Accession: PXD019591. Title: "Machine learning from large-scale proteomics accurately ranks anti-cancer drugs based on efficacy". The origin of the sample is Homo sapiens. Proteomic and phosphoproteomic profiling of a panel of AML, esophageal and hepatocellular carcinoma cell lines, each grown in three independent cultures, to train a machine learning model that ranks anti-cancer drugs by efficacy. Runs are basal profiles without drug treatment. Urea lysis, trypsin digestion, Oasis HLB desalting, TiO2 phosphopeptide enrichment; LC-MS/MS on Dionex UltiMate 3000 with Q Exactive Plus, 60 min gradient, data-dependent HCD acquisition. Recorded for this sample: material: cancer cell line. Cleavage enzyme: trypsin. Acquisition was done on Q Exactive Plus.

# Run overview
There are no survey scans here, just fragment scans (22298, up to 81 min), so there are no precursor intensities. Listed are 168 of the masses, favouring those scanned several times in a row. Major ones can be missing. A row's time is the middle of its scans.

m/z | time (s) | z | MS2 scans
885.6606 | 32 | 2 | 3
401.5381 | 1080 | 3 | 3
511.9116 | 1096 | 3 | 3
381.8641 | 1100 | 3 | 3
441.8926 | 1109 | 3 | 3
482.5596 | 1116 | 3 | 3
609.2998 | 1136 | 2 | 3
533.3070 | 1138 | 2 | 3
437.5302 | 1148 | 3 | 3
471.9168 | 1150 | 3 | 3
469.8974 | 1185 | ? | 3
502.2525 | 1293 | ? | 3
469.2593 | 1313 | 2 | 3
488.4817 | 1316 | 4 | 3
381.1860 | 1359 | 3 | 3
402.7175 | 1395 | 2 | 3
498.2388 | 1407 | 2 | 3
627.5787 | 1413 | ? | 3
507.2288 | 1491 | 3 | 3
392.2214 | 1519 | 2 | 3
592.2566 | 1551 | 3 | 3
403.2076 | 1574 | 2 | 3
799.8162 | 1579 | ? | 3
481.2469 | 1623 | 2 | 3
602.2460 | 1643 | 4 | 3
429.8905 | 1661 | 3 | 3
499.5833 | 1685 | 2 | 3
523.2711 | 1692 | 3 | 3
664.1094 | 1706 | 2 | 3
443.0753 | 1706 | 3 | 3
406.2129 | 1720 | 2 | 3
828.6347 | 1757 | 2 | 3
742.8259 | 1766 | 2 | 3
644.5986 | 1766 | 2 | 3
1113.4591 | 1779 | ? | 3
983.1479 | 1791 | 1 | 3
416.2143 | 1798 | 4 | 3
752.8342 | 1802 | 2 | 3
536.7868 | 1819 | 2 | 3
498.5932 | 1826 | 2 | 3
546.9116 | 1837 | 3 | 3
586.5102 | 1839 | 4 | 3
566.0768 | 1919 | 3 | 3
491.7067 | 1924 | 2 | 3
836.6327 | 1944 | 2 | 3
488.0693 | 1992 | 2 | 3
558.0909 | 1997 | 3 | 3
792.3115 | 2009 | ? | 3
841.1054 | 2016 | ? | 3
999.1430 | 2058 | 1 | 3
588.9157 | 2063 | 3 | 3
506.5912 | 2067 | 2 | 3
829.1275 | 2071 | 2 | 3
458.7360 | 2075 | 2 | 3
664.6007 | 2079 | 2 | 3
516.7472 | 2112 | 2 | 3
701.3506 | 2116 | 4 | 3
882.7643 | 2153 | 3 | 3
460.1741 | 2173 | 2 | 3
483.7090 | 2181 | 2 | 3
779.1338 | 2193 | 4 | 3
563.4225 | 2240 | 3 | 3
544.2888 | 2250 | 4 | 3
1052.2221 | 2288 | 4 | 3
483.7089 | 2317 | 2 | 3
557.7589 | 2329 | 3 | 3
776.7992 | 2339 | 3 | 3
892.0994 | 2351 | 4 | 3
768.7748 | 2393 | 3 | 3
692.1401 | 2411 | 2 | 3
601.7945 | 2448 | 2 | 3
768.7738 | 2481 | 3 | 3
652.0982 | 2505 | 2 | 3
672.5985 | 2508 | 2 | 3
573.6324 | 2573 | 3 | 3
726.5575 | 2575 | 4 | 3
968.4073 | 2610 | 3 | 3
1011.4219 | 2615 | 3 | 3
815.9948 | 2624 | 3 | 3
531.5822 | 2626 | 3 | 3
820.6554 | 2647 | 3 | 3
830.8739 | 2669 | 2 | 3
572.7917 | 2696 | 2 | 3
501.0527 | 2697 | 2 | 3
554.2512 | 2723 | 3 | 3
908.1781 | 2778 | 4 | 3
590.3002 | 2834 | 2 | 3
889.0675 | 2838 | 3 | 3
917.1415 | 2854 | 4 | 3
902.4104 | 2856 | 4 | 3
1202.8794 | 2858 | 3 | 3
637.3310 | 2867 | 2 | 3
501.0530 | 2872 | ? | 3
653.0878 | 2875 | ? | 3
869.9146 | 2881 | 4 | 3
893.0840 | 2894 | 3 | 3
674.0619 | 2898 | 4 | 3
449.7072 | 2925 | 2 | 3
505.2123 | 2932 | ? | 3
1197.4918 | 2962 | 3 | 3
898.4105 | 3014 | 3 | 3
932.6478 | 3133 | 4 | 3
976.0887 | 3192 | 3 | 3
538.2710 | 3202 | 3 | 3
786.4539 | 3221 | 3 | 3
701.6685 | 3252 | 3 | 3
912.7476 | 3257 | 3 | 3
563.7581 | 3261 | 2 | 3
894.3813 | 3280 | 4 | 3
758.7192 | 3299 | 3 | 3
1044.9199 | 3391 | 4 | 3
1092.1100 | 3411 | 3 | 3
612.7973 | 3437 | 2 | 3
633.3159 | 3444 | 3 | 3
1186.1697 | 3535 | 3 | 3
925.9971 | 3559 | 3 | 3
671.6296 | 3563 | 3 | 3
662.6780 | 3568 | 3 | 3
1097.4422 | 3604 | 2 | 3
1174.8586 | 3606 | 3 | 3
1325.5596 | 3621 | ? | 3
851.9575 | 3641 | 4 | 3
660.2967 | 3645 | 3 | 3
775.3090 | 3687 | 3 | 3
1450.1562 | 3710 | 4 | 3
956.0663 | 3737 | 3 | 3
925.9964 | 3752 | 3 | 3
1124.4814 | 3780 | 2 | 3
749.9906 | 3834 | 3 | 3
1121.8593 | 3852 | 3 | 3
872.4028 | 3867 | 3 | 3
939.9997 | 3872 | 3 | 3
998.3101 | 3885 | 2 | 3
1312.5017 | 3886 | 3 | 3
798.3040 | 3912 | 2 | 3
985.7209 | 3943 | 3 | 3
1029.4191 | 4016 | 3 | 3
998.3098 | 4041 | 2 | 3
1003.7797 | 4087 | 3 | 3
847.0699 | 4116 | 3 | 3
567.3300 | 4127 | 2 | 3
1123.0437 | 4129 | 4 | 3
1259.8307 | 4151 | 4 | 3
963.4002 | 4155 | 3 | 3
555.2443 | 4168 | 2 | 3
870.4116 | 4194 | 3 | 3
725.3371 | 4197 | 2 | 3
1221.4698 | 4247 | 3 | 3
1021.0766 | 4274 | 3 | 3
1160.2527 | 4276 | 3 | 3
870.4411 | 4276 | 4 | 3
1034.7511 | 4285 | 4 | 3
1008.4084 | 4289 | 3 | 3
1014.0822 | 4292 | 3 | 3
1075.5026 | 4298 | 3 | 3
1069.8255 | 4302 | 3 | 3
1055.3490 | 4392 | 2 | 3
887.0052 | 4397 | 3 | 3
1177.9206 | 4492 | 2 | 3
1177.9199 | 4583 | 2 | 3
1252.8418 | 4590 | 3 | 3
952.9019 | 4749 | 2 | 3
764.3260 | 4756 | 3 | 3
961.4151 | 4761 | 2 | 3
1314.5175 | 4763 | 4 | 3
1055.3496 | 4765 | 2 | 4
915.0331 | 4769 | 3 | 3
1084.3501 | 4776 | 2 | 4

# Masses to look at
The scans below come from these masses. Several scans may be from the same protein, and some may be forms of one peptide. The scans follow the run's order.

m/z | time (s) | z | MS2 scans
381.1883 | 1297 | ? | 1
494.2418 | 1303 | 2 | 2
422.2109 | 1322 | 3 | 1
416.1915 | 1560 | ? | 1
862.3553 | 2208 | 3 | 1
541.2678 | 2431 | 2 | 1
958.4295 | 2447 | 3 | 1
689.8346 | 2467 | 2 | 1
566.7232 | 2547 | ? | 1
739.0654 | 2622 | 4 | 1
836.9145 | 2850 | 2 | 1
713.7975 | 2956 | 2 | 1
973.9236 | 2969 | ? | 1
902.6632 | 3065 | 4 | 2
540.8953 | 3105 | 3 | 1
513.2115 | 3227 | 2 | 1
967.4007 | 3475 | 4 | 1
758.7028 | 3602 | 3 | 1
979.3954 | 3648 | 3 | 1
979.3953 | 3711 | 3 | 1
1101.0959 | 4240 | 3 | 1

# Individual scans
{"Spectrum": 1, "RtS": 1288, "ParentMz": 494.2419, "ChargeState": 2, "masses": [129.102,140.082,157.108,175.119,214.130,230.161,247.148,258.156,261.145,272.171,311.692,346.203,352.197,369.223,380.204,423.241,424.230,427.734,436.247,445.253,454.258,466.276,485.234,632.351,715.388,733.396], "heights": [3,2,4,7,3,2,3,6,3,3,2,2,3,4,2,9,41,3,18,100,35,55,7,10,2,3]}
Leading candidate: RTPS[+79.9663]PPPR
Probability: 99%
Close rivals: none found
Protein: Serine/arginine repetitive matrix protein 1 (SRRM1, Q8IYB3)
Ion assignments: 157.108 is y1-H2O, 175.119 is y1, 230.161 is a2, 258.156 is b2, 261.145 is b5-H3PO4++, 272.171 is y2, 352.197 is y3-NH3, 369.223 is y3, 424.230 is b4-H3PO4, 445.253 is precursor-H3PO4++, 466.276 is y4, 485.234 is precursor-H2O++, 632.351 is y6-H3PO4, 715.388 is b7-H3PO4, 733.396 is y7-H3PO4

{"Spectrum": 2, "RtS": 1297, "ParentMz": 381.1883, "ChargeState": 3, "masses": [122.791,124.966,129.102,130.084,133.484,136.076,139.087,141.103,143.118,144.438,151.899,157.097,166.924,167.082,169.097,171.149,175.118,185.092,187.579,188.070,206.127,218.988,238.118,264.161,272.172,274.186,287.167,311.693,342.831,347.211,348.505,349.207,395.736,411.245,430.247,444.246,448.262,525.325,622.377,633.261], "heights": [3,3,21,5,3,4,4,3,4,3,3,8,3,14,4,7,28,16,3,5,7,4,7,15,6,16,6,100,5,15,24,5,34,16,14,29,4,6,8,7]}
Leading candidate: SPS[+79.9663]PAPPPRR
Probability: 98%
Close rivals: none found
Protein: Serine/arginine repetitive matrix protein 1 (SRRM1, Q8IYB3)
Ion assignments: 141.103 is int. PA-CO, 157.097 is a2, 167.082 is b2-H2O, 169.097 is int. PA, 175.118 is y1, 185.092 is b2, 206.127 is y3-NH3++, 264.161 is y7+++, 311.693 is y5++, 347.211 is y6++, 395.736 is y7++, 411.245 is y3-NH3, 430.247 is y8-H3PO4++, 525.325 is y4, 622.377 is y5

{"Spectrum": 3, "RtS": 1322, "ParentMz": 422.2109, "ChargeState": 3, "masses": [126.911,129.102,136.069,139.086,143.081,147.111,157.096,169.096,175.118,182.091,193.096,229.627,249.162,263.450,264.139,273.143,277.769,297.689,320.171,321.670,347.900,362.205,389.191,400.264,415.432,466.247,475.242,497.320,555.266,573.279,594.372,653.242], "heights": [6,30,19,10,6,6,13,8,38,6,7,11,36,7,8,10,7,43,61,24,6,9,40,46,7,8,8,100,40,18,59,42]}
Leading candidate: RYS[+79.9663]PSPPPKR
Probability: 95%
Close rivals: none found
Protein: Serine/arginine repetitive matrix protein 1 (SRRM1, Q8IYB3)
Ion assignments: 175.118 is y1, 249.162 is y4++, 297.689 is y5++, 320.171 is b2, 389.191 is b3-H3PO4, 400.264 is y3, 497.320 is y4, 573.279 is b5-H3PO4, 594.372 is y5, 653.242 is b5-H2O

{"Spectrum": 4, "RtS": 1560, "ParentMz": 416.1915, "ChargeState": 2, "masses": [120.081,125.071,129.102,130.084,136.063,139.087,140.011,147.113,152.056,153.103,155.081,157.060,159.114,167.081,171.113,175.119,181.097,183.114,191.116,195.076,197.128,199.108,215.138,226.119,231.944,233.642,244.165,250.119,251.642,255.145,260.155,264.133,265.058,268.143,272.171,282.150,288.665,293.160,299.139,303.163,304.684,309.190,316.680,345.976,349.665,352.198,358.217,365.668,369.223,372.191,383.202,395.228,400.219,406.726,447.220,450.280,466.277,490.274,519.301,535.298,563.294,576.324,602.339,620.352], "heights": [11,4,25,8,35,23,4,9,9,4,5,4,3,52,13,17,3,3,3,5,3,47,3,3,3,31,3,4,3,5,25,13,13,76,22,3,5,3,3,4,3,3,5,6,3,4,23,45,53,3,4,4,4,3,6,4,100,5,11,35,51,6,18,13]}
Against scan 1, the neutral mass is about 156.10 Da lighter. Shared peaks include scan 1's y1, y2, y3 and y4.
Leading candidate: TPS[+79.9663]PPPR
Probability: 99%
Close rivals: none found
Protein: Serine/arginine repetitive matrix protein 1 (SRRM1, Q8IYB3)
Ion assignments: 171.113 is a2, 175.119 is y1, 181.097 is b2-H2O, 199.108 is b2, 233.642 is y4++, 255.145 is y2-NH3, 265.058 is int. PS[+79.9663], 272.171 is y2, 316.680 is y6-H3PO4++, 352.198 is y3-NH3, 365.668 is y6++, 369.223 is y3, 466.277 is y4, 535.298 is y5-H3PO4

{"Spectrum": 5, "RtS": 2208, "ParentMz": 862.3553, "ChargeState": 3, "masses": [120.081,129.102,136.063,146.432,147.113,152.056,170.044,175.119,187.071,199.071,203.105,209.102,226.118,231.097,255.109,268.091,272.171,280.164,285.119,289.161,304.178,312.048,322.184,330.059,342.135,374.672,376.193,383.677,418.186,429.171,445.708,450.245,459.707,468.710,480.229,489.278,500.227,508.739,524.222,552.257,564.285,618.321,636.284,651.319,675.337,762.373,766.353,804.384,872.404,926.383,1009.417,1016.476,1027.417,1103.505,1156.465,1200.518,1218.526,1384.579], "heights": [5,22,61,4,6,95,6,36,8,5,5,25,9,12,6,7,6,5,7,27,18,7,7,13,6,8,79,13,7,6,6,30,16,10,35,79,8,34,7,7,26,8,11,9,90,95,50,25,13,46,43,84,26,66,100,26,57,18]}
Leading candidate: HALQNSDC[+57.0215]TELDSGS[+79.9663]QSGELSNR
Probability: 98%
Close rivals: none found
Protein: Isoform 2 of Caspase recruitment domain-containing protein 19 (CARD19, Q96LW7-2)
Ion assignments: 175.119 is y1, 187.071 is int. GE, 209.102 is b2, 231.097 is int. TE, 289.161 is y2, 304.178 is b3-H2O, 322.184 is b3, 374.672 is b7-H2O++, 376.193 is y3, 383.677 is b7++, 450.245 is b4, 480.229 is y9-H3PO4++, 489.278 is y4, 508.739 is y10-H3PO4++, 552.257 is y11-H3PO4++, 564.285 is b5, 618.321 is y5, 651.319 is b6, 675.337 is y6, 762.373 is y7, 766.353 is b7, 926.383 is b8, 1009.417 is b9-H2O, 1016.476 is y10-H3PO4, 1027.417 is b9, 1103.505 is y11-H3PO4, 1156.465 is b10, 1218.526 is y12-H3PO4, 1384.579 is b12

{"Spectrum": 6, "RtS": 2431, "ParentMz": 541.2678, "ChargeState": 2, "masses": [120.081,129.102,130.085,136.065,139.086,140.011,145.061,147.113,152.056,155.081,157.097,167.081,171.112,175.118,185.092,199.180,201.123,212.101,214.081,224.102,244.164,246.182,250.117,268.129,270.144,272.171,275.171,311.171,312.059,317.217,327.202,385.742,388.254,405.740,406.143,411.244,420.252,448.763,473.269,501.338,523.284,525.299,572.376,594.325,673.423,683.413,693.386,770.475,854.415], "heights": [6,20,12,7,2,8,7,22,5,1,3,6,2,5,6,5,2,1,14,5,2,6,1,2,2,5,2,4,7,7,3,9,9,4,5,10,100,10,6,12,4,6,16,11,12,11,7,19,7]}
Leading candidate: SGS[+79.9663]PTALAAVK
Probability: 99%
Close rivals: none found
Protein: Transcriptional regulator QRICH1 (QRICH1, Q2TAL8)
Ion assignments: 129.102 is y1-H2O, 130.085 is y1-NH3, 145.061 is b2, 147.113 is y1, 171.112 is int. AV, 214.081 is b3-H3PO4, 246.182 is y2, 270.144 is int. PTA, 312.059 is b3, 317.217 is y3, 327.202 is int. ALAA, 385.742 is y8++, 388.254 is y4, 420.252 is y9-H3PO4++, 448.763 is y10-H3PO4++, 501.338 is y5, 525.299 is int. PTALAA, 572.376 is y6, 673.423 is y7, 770.475 is y8

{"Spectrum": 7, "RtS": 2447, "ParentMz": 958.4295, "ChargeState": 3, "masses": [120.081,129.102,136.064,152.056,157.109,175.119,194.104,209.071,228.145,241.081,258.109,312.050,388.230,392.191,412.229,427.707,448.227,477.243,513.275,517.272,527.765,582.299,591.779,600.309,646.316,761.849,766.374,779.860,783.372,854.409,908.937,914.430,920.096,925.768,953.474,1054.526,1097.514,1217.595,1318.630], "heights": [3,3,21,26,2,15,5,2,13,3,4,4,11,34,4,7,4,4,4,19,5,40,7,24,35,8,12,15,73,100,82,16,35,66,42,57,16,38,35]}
Leading candidate: RAPSTS[+79.9663]PSFEGTQETYTVAHEENVR
Probability: 55%
Close rivals: RAPSTSPS[+79.9663]FEGTQETYTVAHEENVR - 30%; RAPSTSPSFEGT[+79.9663]QETYTVAHEENVR - 10%
Localization is not certain.
Protein: MAPK regulated corepressor interacting protein 2 (MCRIP2, Q9BUT9)
Ion assignments (top candidate): 120.081 is immonium F, 157.109 is y1-H2O, 175.119 is y1, 228.145 is b2, 258.109 is int. QE, 388.230 is y3, 392.191 is y6++, 412.229 is b4, 427.707 is y7++, 477.243 is y8++, 513.275 is b5, 517.272 is y4, 527.765 is y9++, 582.299 is b6-H3PO4, 646.316 is y5, 766.374 is b8-H3PO4, 779.860 is b15-H3PO4++, 783.372 is y6, 854.409 is y7, 925.768 is precursor-H3PO4+++, 953.474 is y8, 1054.526 is y9, 1097.514 is y19++, 1217.595 is y10, 1318.630 is y11

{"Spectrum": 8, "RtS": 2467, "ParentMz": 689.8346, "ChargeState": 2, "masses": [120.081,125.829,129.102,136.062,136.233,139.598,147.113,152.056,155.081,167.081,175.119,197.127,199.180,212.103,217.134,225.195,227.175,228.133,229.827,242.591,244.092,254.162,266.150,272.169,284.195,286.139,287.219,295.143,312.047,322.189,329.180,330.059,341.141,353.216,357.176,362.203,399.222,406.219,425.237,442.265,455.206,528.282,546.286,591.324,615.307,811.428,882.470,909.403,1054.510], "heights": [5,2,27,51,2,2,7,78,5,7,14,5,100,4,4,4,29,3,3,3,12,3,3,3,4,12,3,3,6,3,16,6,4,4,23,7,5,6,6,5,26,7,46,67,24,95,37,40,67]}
Leading candidate: LLGDAPVS[+79.9663]PSSQK
Probability: 99%
Close rivals: none found
Protein: Telomeric repeat-binding factor 2-interacting protein 1 (TERF2IP, Q9NYB0)
Ion assignments: 129.102 is y1-H2O, 147.113 is y1, 197.127 is int. PV, 199.180 is a2, 227.175 is b2, 244.092 is int. GDA, 284.195 is b3, 286.139 is int. LGD, 341.141 is int. GDAP, 357.176 is int. LGDA, 362.203 is y3, 399.222 is b4, 406.219 is y8-H3PO4++, 455.206 is y8++, 546.286 is y5, 615.307 is y6-H3PO4, 811.428 is y8-H3PO4, 882.470 is y9-H3PO4, 909.403 is y8, 1054.510 is y11-H3PO4

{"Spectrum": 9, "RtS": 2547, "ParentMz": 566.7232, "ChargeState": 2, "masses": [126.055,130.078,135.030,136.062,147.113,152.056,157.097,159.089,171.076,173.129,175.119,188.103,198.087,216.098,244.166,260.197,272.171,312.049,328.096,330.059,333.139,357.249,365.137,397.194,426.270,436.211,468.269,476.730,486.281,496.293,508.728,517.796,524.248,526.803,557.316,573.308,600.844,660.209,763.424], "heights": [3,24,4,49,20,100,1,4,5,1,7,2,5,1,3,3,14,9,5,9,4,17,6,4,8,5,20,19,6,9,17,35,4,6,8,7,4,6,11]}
Leading candidate: QSMDM[+15.9949]S[+79.9663]PIK
Probability: 45%
Close rivals: QSM[+15.9949]DMS[+79.9663]PIK - 45%
Localization is not certain.
Protein: ATP-dependent RNA helicase DHX8 (DHX8, Q14562)
Ion assignments (top candidate): 147.113 is y1, 188.103 is a2, 198.087 is b2-H2O, 216.098 is b2, 260.197 is y2, 357.249 is y3, 426.270 is y4-H3PO4, 524.248 is y4, 573.308 is y5-H3PO4

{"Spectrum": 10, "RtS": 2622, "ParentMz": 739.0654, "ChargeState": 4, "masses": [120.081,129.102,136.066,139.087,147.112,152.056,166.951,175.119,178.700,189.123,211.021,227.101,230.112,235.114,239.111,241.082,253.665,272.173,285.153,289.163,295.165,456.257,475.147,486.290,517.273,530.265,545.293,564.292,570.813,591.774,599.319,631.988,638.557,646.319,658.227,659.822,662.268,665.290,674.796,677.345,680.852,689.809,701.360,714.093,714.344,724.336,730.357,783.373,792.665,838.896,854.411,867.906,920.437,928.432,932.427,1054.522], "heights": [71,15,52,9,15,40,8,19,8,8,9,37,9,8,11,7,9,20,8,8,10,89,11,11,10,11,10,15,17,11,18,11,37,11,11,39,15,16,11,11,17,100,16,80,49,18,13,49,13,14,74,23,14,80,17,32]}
Leading candidate: RAPS[+79.9663]TS[+79.9663]PSFEGTQETYTVAHEENVR
Probability: 45%
Close rivals: RAPST[+79.9663]S[+79.9663]PSFEGTQETYTVAHEENVR - 25%; RAPS[+79.9663]T[+79.9663]SPSFEGTQETYTVAHEENVR - 10%; RAPSTS[+79.9663]PS[+79.9663]FEGTQETYTVAHEENVR - 5%
Localization is not certain.
Protein: MAPK regulated corepressor interacting protein 2 (MCRIP2, Q9BUT9)
Ion assignments (top candidate): 120.081 is immonium F, 175.119 is y1, 517.273 is y4, 646.319 is y5, 659.822 is y11++, 662.268 is b6-H3PO4, 724.336 is y12++, 783.373 is y6, 838.896 is y14++, 854.411 is y7, 1054.522 is y9

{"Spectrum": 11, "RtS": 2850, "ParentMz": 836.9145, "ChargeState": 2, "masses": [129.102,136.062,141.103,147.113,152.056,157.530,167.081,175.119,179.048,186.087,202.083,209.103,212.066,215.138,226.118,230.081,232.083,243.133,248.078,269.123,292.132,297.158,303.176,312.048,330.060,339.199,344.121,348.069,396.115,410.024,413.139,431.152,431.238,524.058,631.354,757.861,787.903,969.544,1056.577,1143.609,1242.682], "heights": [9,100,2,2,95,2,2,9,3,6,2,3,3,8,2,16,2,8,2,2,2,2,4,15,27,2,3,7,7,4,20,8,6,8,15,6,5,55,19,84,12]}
Leading candidate: DNNSVSSPLQSLQQR
Probability: 99%
Close rivals: none found
Protein: Eukaryotic translation initiation factor 3 subunit E (EIF3E, P60228)
Ion assignments: 175.119 is y1, 202.083 is a2, 212.066 is b2-H2O, 230.081 is b2, 303.176 is y2, 344.121 is b3, 413.139 is b4-H2O, 431.152 is b4, 431.238 is y3, 631.354 is y5, 969.544 is y8, 1056.577 is y9, 1143.609 is y10, 1242.682 is y11

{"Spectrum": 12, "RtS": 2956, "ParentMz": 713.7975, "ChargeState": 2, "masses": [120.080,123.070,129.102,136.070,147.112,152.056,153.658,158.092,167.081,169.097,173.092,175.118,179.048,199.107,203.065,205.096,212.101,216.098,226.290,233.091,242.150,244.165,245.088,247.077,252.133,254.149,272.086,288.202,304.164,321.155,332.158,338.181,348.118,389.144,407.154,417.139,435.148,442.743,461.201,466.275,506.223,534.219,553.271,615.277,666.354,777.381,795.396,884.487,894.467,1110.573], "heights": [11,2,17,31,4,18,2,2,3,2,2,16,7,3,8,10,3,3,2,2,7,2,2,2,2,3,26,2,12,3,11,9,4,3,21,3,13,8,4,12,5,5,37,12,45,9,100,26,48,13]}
Leading candidate: SDS[+79.9663]YVELSQYR
Probability: 98%
Close rivals: none found
Protein: Nuclear cap-binding protein subunit 2 (NCBP2, P52298)
Ion assignments: 158.092 is y1-NH3, 175.118 is y1, 203.065 is b2, 216.098 is int. SQ, 272.086 is b3-H3PO4, 321.155 is y2-NH3, 338.181 is y2, 435.148 is b4-H3PO4, 534.219 is b5-H3PO4, 553.271 is y4, 666.354 is y5, 777.381 is y6-H2O, 795.396 is y6, 894.467 is y7

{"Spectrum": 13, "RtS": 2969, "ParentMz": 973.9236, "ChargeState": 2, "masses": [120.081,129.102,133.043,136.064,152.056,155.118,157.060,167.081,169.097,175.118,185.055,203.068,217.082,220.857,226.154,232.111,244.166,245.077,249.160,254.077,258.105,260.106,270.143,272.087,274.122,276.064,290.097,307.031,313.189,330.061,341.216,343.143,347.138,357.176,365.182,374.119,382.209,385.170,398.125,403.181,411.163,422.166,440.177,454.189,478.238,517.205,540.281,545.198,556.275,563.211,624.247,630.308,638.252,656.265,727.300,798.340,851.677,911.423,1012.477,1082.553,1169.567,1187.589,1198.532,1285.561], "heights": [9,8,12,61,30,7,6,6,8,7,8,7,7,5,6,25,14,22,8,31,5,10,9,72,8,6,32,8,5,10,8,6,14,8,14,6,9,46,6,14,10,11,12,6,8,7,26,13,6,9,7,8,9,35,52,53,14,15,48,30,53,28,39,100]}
Leading candidate: DSSLC[+57.0215]VSGETLAAGTSS[+79.9663]PK
Probability: 98%
Close rivals: none found
Protein: TATA element modulatory factor (TMF1, P82094)
Ion assignments: 129.102 is y1-H2O, 133.043 is immonium C(cam), 185.055 is b2-H2O, 203.068 is b2, 226.154 is y2-H2O, 232.111 is int. C[+57.0215]V-CO, 244.166 is y2, 260.106 is int. C[+57.0215]V, 272.087 is b3-H2O, 274.122 is int. LC[+57.0215], 290.097 is b3, 313.189 is y3-H3PO4, 347.138 is int. C[+57.0215]VS, 385.170 is b4-H2O, 403.181 is b4, 411.163 is y3, 545.198 is b5-H2O, 563.211 is b5, 638.252 is y6-H2O, 656.265 is y6, 727.300 is y7, 798.340 is y8, 911.423 is y9, 1012.477 is y10, 1187.589 is y13-H3PO4, 1198.532 is y12, 1285.561 is y13

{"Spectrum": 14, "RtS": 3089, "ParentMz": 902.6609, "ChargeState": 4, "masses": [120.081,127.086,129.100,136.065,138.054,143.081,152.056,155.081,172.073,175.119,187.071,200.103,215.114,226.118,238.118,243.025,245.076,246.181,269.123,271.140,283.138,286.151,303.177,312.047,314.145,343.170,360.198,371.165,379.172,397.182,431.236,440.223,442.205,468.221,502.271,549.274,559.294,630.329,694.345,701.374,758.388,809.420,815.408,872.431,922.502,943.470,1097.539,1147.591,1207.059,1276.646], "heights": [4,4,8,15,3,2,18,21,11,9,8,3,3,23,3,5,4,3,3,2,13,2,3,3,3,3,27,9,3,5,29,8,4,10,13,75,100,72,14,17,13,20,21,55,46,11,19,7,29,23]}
Leading candidate: ES[+79.9663]PRPLQLPGAEGPAISDGEEGGGEPGAGGGAAGAAGAGR
Probability: 80%
Close rivals: ESPRPLQLPGAEGPAIS[+79.9663]DGEEGGGEPGAGGGAAGAAGAGR - 10%
Localization is not certain.
Protein: La-related protein 1 (LARP1, Q6PKG0)
Ion assignments (top candidate): 127.086 is int. PG-CO, 143.081 is int. AA, 155.081 is int. PG, 172.073 is int. GGG, 175.119 is y1, 187.071 is int. EG, 200.103 is int. GAA, 215.114 is y2-NH3, 226.118 is int. PGA, 271.140 is int. AAGA, 283.138 is int. PGAG, 286.151 is y3-NH3, 303.177 is y3, 343.170 is y4-NH3, 360.198 is y4, 397.182 is int. PGAGGG, 431.236 is y5, 502.271 is y6, 549.274 is y15++, 559.294 is y7, 630.329 is y8, 758.388 is y10, 815.408 is y11, 872.431 is y12, 943.470 is y13, 1097.539 is y15, 1207.059 is b25-H3PO4++

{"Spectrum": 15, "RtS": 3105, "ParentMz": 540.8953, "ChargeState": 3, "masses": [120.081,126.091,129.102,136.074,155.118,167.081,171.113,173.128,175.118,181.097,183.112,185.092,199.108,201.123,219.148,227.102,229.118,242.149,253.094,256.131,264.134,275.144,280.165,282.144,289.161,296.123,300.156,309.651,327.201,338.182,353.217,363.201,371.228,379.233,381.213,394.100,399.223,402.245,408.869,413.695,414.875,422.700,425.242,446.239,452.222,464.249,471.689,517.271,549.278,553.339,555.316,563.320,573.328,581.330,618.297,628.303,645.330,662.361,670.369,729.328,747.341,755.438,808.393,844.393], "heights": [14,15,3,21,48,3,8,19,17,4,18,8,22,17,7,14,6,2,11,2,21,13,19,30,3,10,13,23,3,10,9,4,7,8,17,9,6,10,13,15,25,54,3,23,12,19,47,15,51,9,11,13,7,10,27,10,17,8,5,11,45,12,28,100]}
Leading candidate: SLPTT[+79.9663]VPES[+79.9663]PNYR
Probability: 80%
Close rivals: S[+79.9663]LPTTVPES[+79.9663]PNYR - 10%; SLPT[+79.9663]TVPES[+79.9663]PNYR - 5%
Localization is not certain.
Protein: La-related protein 1 (LARP1, Q6PKG0)
Ion assignments (top candidate): 136.074 is immonium Y, 171.113 is int. PT-CO, 173.128 is a2, 175.118 is y1, 181.097 is int. PT-H2O, 183.112 is b2-H2O, 199.108 is int. PT, 201.123 is b2, 227.102 is int. PE, 275.144 is y4++, 280.165 is b3-H2O, 309.651 is y5-H3PO4++, 338.182 is y2, 371.228 is a4, 381.213 is b4-H2O, 394.100 is int. PES[+79.9663], 399.223 is b4, 422.700 is y7-H3PO4++, 452.222 is y3, 471.689 is y7++, 549.278 is y4, 581.330 is b6-H3PO4, 618.297 is y5-H3PO4, 747.341 is y6-H3PO4, 844.393 is y7-H3PO4

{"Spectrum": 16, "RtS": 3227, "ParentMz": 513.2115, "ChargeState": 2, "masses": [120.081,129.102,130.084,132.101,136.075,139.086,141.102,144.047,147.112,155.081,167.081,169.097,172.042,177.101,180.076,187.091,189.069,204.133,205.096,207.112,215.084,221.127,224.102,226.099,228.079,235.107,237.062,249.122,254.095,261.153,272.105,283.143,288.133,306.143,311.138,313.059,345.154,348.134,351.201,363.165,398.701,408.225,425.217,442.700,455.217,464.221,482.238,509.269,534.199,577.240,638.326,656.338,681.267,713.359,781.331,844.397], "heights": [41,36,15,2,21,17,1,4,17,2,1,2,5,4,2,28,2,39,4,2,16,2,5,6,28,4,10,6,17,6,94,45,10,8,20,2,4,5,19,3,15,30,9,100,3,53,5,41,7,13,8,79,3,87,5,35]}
Leading candidate: T[+79.9663]MGFTGFGK
Probability: 99%
Close rivals: none found
Protein: WD repeat-containing protein 70 (WDR70, Q9NW82)
Ion assignments: 120.081 is immonium F, 129.102 is y1-H2O, 130.084 is y1-NH3, 147.112 is y1, 177.101 is int. GF-CO, 189.069 is int. MG, 204.133 is y2, 205.096 is int. GF, 215.084 is b2-H3PO4, 221.127 is int. FT-CO, 249.122 is int. FT, 272.105 is b3-H3PO4, 288.133 is int. GFT-H2O, 306.143 is int. GFT, 313.059 is b2, 351.201 is y3, 363.165 is int. GFTG, 408.225 is y4, 464.221 is precursor-H3PO4++, 509.269 is y5, 577.240 is b6-H3PO4, 638.326 is y6-H2O, 656.338 is y6, 713.359 is y7, 781.331 is b8-H3PO4, 844.397 is y8

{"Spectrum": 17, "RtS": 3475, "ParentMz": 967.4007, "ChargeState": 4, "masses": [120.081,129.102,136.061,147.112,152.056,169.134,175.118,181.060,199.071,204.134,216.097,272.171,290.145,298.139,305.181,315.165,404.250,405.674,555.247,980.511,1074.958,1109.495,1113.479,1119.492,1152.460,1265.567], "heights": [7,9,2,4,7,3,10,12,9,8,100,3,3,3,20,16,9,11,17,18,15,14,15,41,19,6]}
Leading candidate: SQVPPFDS[+79.9663]HEVAEVGFS[+79.9663]SNDDEDKDDDVIEVTGK
Probability: 20%
Close rivals: SQVPPFDS[+79.9663]HEVAEVGFSS[+79.9663]NDDEDKDDDVIEVTGK - 20%; SQVPPFDSHEVAEVGFS[+79.9663]S[+79.9663]NDDEDKDDDVIEVTGK - 15%
Localization is not certain.
Protein: Helicase ARIP4 (RAD54L2, Q9Y4B4), if the peptide is right
Ion assignments (top candidate): 120.081 is immonium F, 129.102 is y1-H2O, 147.112 is y1, 199.071 is b2-NH3, 204.134 is y2, 216.097 is b2, 298.139 is b3-NH3, 305.181 is y3, 315.165 is b3, 404.250 is y4, 1152.460 is y30+++

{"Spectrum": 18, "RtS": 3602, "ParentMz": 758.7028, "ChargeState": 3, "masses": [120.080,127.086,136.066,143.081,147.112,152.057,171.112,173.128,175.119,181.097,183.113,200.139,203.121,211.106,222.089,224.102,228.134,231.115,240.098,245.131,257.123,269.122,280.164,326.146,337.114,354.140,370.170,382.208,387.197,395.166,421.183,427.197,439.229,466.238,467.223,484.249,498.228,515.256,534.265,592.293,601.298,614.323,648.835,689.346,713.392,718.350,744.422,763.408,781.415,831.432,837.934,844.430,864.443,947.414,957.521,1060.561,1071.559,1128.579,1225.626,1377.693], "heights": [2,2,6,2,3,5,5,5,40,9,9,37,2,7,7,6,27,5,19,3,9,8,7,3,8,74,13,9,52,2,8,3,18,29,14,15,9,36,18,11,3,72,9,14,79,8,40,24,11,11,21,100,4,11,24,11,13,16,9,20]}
Leading candidate: QQNLPTVTS[+79.9663]PGNLMVVQPDR
Probability: 80%
Close rivals: QQNLPTVT[+79.9663]SPGNLMVVQPDR - 15%; QQNLPT[+79.9663]VTSPGNLMVVQPDR - 5%
Localization is not certain.
Protein: Phosphoinositide 3-kinase adapter protein 1 (PIK3AP1, Q6ZUJ8)
Ion assignments (top candidate): 175.119 is y1, 200.139 is int. NL-CO, 203.121 is int. MV-CO, 228.134 is int. NL, 231.115 is int. MV, 240.098 is b2-NH3, 245.131 is int. LM, 257.123 is b2, 269.122 is int. PGN, 354.140 is b3-NH3, 370.170 is y3-NH3, 382.208 is int. PGNL, 387.197 is y3, 466.238 is b4-H2O, 467.223 is b4-NH3, 484.249 is b4, 498.228 is y4-NH3, 515.256 is y4, 614.323 is y5, 713.392 is y6, 763.408 is b7-H2O, 781.415 is b7, 844.430 is y7, 957.521 is y8, 1071.559 is y9, 1128.579 is y10, 1225.626 is y11

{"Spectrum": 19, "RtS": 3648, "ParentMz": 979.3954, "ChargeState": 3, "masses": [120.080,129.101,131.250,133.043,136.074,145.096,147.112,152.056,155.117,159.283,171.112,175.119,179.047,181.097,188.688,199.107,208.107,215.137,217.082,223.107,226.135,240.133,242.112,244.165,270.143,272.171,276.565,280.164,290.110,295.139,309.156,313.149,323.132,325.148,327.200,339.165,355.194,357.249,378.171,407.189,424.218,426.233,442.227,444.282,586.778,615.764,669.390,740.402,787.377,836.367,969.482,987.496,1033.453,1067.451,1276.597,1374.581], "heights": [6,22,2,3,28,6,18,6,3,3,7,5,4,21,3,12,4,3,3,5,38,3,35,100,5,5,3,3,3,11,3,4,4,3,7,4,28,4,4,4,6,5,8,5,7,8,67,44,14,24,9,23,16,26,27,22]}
Leading candidate: TAS[+79.9663]ISSS[+79.9663]PSEGTPTVGSYGC[+57.0215]T[+79.9663]PQSLPK
Probability: 35%
Close rivals: T[+79.9663]ASISSS[+79.9663]PSEGTPTVGSYGC[+57.0215]T[+79.9663]PQSLPK - 25%; TAS[+79.9663]ISS[+79.9663]SPSEGTPTVGSYGC[+57.0215]T[+79.9663]PQSLPK - 5%; TAS[+79.9663]ISSSPS[+79.9663]EGTPTVGSYGC[+57.0215]T[+79.9663]PQSLPK - 5%
Localization is not certain.
Protein: La-related protein 1 (LARP1, Q6PKG0), if the peptide is right
Ion assignments (top candidate): 129.101 is y1-H2O, 133.043 is immonium C(cam), 136.074 is immonium Y, 145.096 is a2, 147.112 is y1, 171.112 is int. TP-CO, 181.097 is int. TP-H2O, 199.107 is int. TP, 217.082 is int. SE, 242.112 is b3-H3PO4, 244.165 is y2, 295.139 is int. PQS-H2O, 313.149 is int. PQS, 355.194 is b4-H3PO4, 357.249 is y3, 407.189 is int. VGSY, 426.233 is int. PQSL, 442.227 is b5-H3PO4, 444.282 is y4, 615.764 is y10++, 669.390 is y6, 787.377 is y15-H3PO4++, 836.367 is y15++, 969.482 is y9-H3PO4, 1067.451 is y9, 1276.597 is y12-H3PO4, 1374.581 is y12

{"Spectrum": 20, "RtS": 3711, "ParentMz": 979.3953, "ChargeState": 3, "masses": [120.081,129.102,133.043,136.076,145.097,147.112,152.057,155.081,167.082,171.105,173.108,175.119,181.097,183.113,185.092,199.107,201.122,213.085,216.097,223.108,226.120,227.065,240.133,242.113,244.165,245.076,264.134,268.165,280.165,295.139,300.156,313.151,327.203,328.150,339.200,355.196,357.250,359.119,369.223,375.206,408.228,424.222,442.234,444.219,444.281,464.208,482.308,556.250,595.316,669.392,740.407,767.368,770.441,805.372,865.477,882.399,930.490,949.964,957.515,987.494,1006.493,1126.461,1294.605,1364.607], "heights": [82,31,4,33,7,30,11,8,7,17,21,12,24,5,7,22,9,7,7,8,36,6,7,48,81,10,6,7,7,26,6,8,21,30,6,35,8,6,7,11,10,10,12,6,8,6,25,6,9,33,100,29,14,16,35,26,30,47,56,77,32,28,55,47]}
Leading candidate: TAS[+79.9663]IS[+79.9663]SS[+79.9663]PSEGTPTVGSYGC[+57.0215]TPQSLPK
Probability: 20%
Close rivals: T[+79.9663]ASIS[+79.9663]SS[+79.9663]PSEGTPTVGSYGC[+57.0215]TPQSLPK - 20%; T[+79.9663]ASIS[+79.9663]SSPSEGT[+79.9663]PTVGSYGC[+57.0215]TPQSLPK - 15%; TAS[+79.9663]IS[+79.9663]SSPSEGT[+79.9663]PTVGSYGC[+57.0215]TPQSLPK - 15%
Localization is not certain.
Protein: La-related protein 1 (LARP1, Q6PKG0), if the peptide is right
Ion assignments (top candidate): 129.102 is y1-H2O, 133.043 is immonium C(cam), 136.076 is immonium Y, 145.097 is a2, 147.112 is y1, 155.081 is b2-H2O, 242.113 is b3-H3PO4, 244.165 is y2, 295.139 is int. PQS-H2O, 300.156 is int. TPT, 313.151 is int. PQS, 355.196 is b4-H3PO4, 357.250 is y3, 444.281 is y4, 669.392 is y6, 770.441 is y7, 987.494 is y9, 1294.605 is y12

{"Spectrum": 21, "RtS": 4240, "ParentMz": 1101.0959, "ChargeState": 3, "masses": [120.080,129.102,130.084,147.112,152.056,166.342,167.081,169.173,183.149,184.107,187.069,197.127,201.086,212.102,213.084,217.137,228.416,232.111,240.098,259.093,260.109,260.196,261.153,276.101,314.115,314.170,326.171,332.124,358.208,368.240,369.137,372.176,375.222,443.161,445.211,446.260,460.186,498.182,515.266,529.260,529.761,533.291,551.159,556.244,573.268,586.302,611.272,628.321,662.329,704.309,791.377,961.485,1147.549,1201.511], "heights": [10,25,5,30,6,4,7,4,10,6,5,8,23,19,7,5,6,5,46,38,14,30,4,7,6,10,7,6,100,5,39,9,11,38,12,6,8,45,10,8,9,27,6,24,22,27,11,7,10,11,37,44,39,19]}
Leading candidate: QMAELMPVGDNNFS[+79.9663]DS[+79.9663]EEGEGLEESADIK
Probability: 90%
Close rivals: none found
Protein: RE1-silencing transcription factor (REST, Q13127)
Ion assignments: 120.080 is immonium F, 129.102 is y1-H2O, 130.084 is y1-NH3, 147.112 is y1, 187.069 is int. EG, 197.127 is int. PV, 201.086 is int. AE, 232.111 is a2, 259.093 is int. EE, 260.109 is b2, 260.196 is y2, 314.115 is b3-NH3, 314.170 is int. AEL, 332.124 is int. MAE, 372.176 is int. LEE, 375.222 is y3, 443.161 is b4-NH3, 445.211 is int. MAEL, 446.260 is y4, 460.186 is b4, 533.291 is y5, 556.244 is b5-NH3, 573.268 is b5, 662.329 is y6, 704.309 is b6, 791.377 is y7, 961.485 is y9, 1147.549 is y11

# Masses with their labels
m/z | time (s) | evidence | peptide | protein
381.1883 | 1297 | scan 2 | SPS[+79.9663]PAPPPRR | SRRM1
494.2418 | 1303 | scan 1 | RTPS[+79.9663]PPPR | SRRM1
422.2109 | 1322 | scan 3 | RYS[+79.9663]PSPPPKR | SRRM1
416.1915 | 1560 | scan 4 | TPS[+79.9663]PPPR | SRRM1
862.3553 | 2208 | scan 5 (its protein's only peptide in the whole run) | HALQNSDC[+57.0215]TELDSGS[+79.9663]QSGELSNR | CARD19 (rests on one peptide)
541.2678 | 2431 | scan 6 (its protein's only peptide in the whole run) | SGS[+79.9663]PTALAAVK | QRICH1 (rests on one peptide)
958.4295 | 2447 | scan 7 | RAPSTS[+79.9663]PSFEGTQETYTVAHEENVR (site uncertain) | MCRIP2
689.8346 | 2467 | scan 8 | LLGDAPVS[+79.9663]PSSQK | TERF2IP
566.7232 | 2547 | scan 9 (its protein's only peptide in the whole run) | QSMDM[+15.9949]S[+79.9663]PIK (site uncertain) | DHX8 (rests on one peptide)
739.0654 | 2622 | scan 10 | RAPS[+79.9663]TS[+79.9663]PSFEGTQETYTVAHEENVR (site uncertain) | MCRIP2
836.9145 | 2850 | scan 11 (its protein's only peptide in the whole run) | DNNSVSSPLQSLQQR | EIF3E (rests on one peptide)
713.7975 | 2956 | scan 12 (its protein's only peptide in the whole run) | SDS[+79.9663]YVELSQYR | NCBP2 (rests on one peptide)
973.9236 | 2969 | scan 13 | DSSLC[+57.0215]VSGETLAAGTSS[+79.9663]PK | TMF1
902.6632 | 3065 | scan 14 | ES[+79.9663]PRPLQLPGAEGPAISDGEEGGGEPGAGGGAAGAAGAGR (site uncertain) | LARP1
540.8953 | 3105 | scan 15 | SLPTT[+79.9663]VPES[+79.9663]PNYR (site uncertain) | LARP1
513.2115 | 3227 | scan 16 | T[+79.9663]MGFTGFGK | WDR70
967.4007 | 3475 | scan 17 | SQVPPFDS[+79.9663]HEVAEVGFS[+79.9663]SNDDEDKDDDVIEVTGK (only a guess) | RAD54L2, if the peptide is right
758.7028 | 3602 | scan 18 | QQNLPTVTS[+79.9663]PGNLMVVQPDR (site uncertain) | PIK3AP1
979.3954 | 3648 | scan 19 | TAS[+79.9663]ISSS[+79.9663]PSEGTPTVGSYGC[+57.0215]T[+79.9663]PQSLPK (only a guess) | LARP1, if the peptide is right
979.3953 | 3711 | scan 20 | TAS[+79.9663]IS[+79.9663]SS[+79.9663]PSEGTPTVGSYGC[+57.0215]TPQSLPK (only a guess) | LARP1, if the peptide is right
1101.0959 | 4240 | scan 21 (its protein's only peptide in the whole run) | QMAELMPVGDNNFS[+79.9663]DS[+79.9663]EEGEGLEESADIK | REST (rests on one peptide)

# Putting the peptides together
- Scans 1, 2, 3 and 4: 4 peptides of Serine/arginine repetitive matrix protein 1 (SRRM1, Q8IYB3). These scans cover residues 560-569, 580-587 and 603-612 of its 904 residues.
- Scans 14 and 15: 2 peptides of La-related protein 1 (LARP1, Q6PKG0). These scans cover residues 74-113 and 766-778 of its 1096 residues. Scans 19 and 20 may belong here too.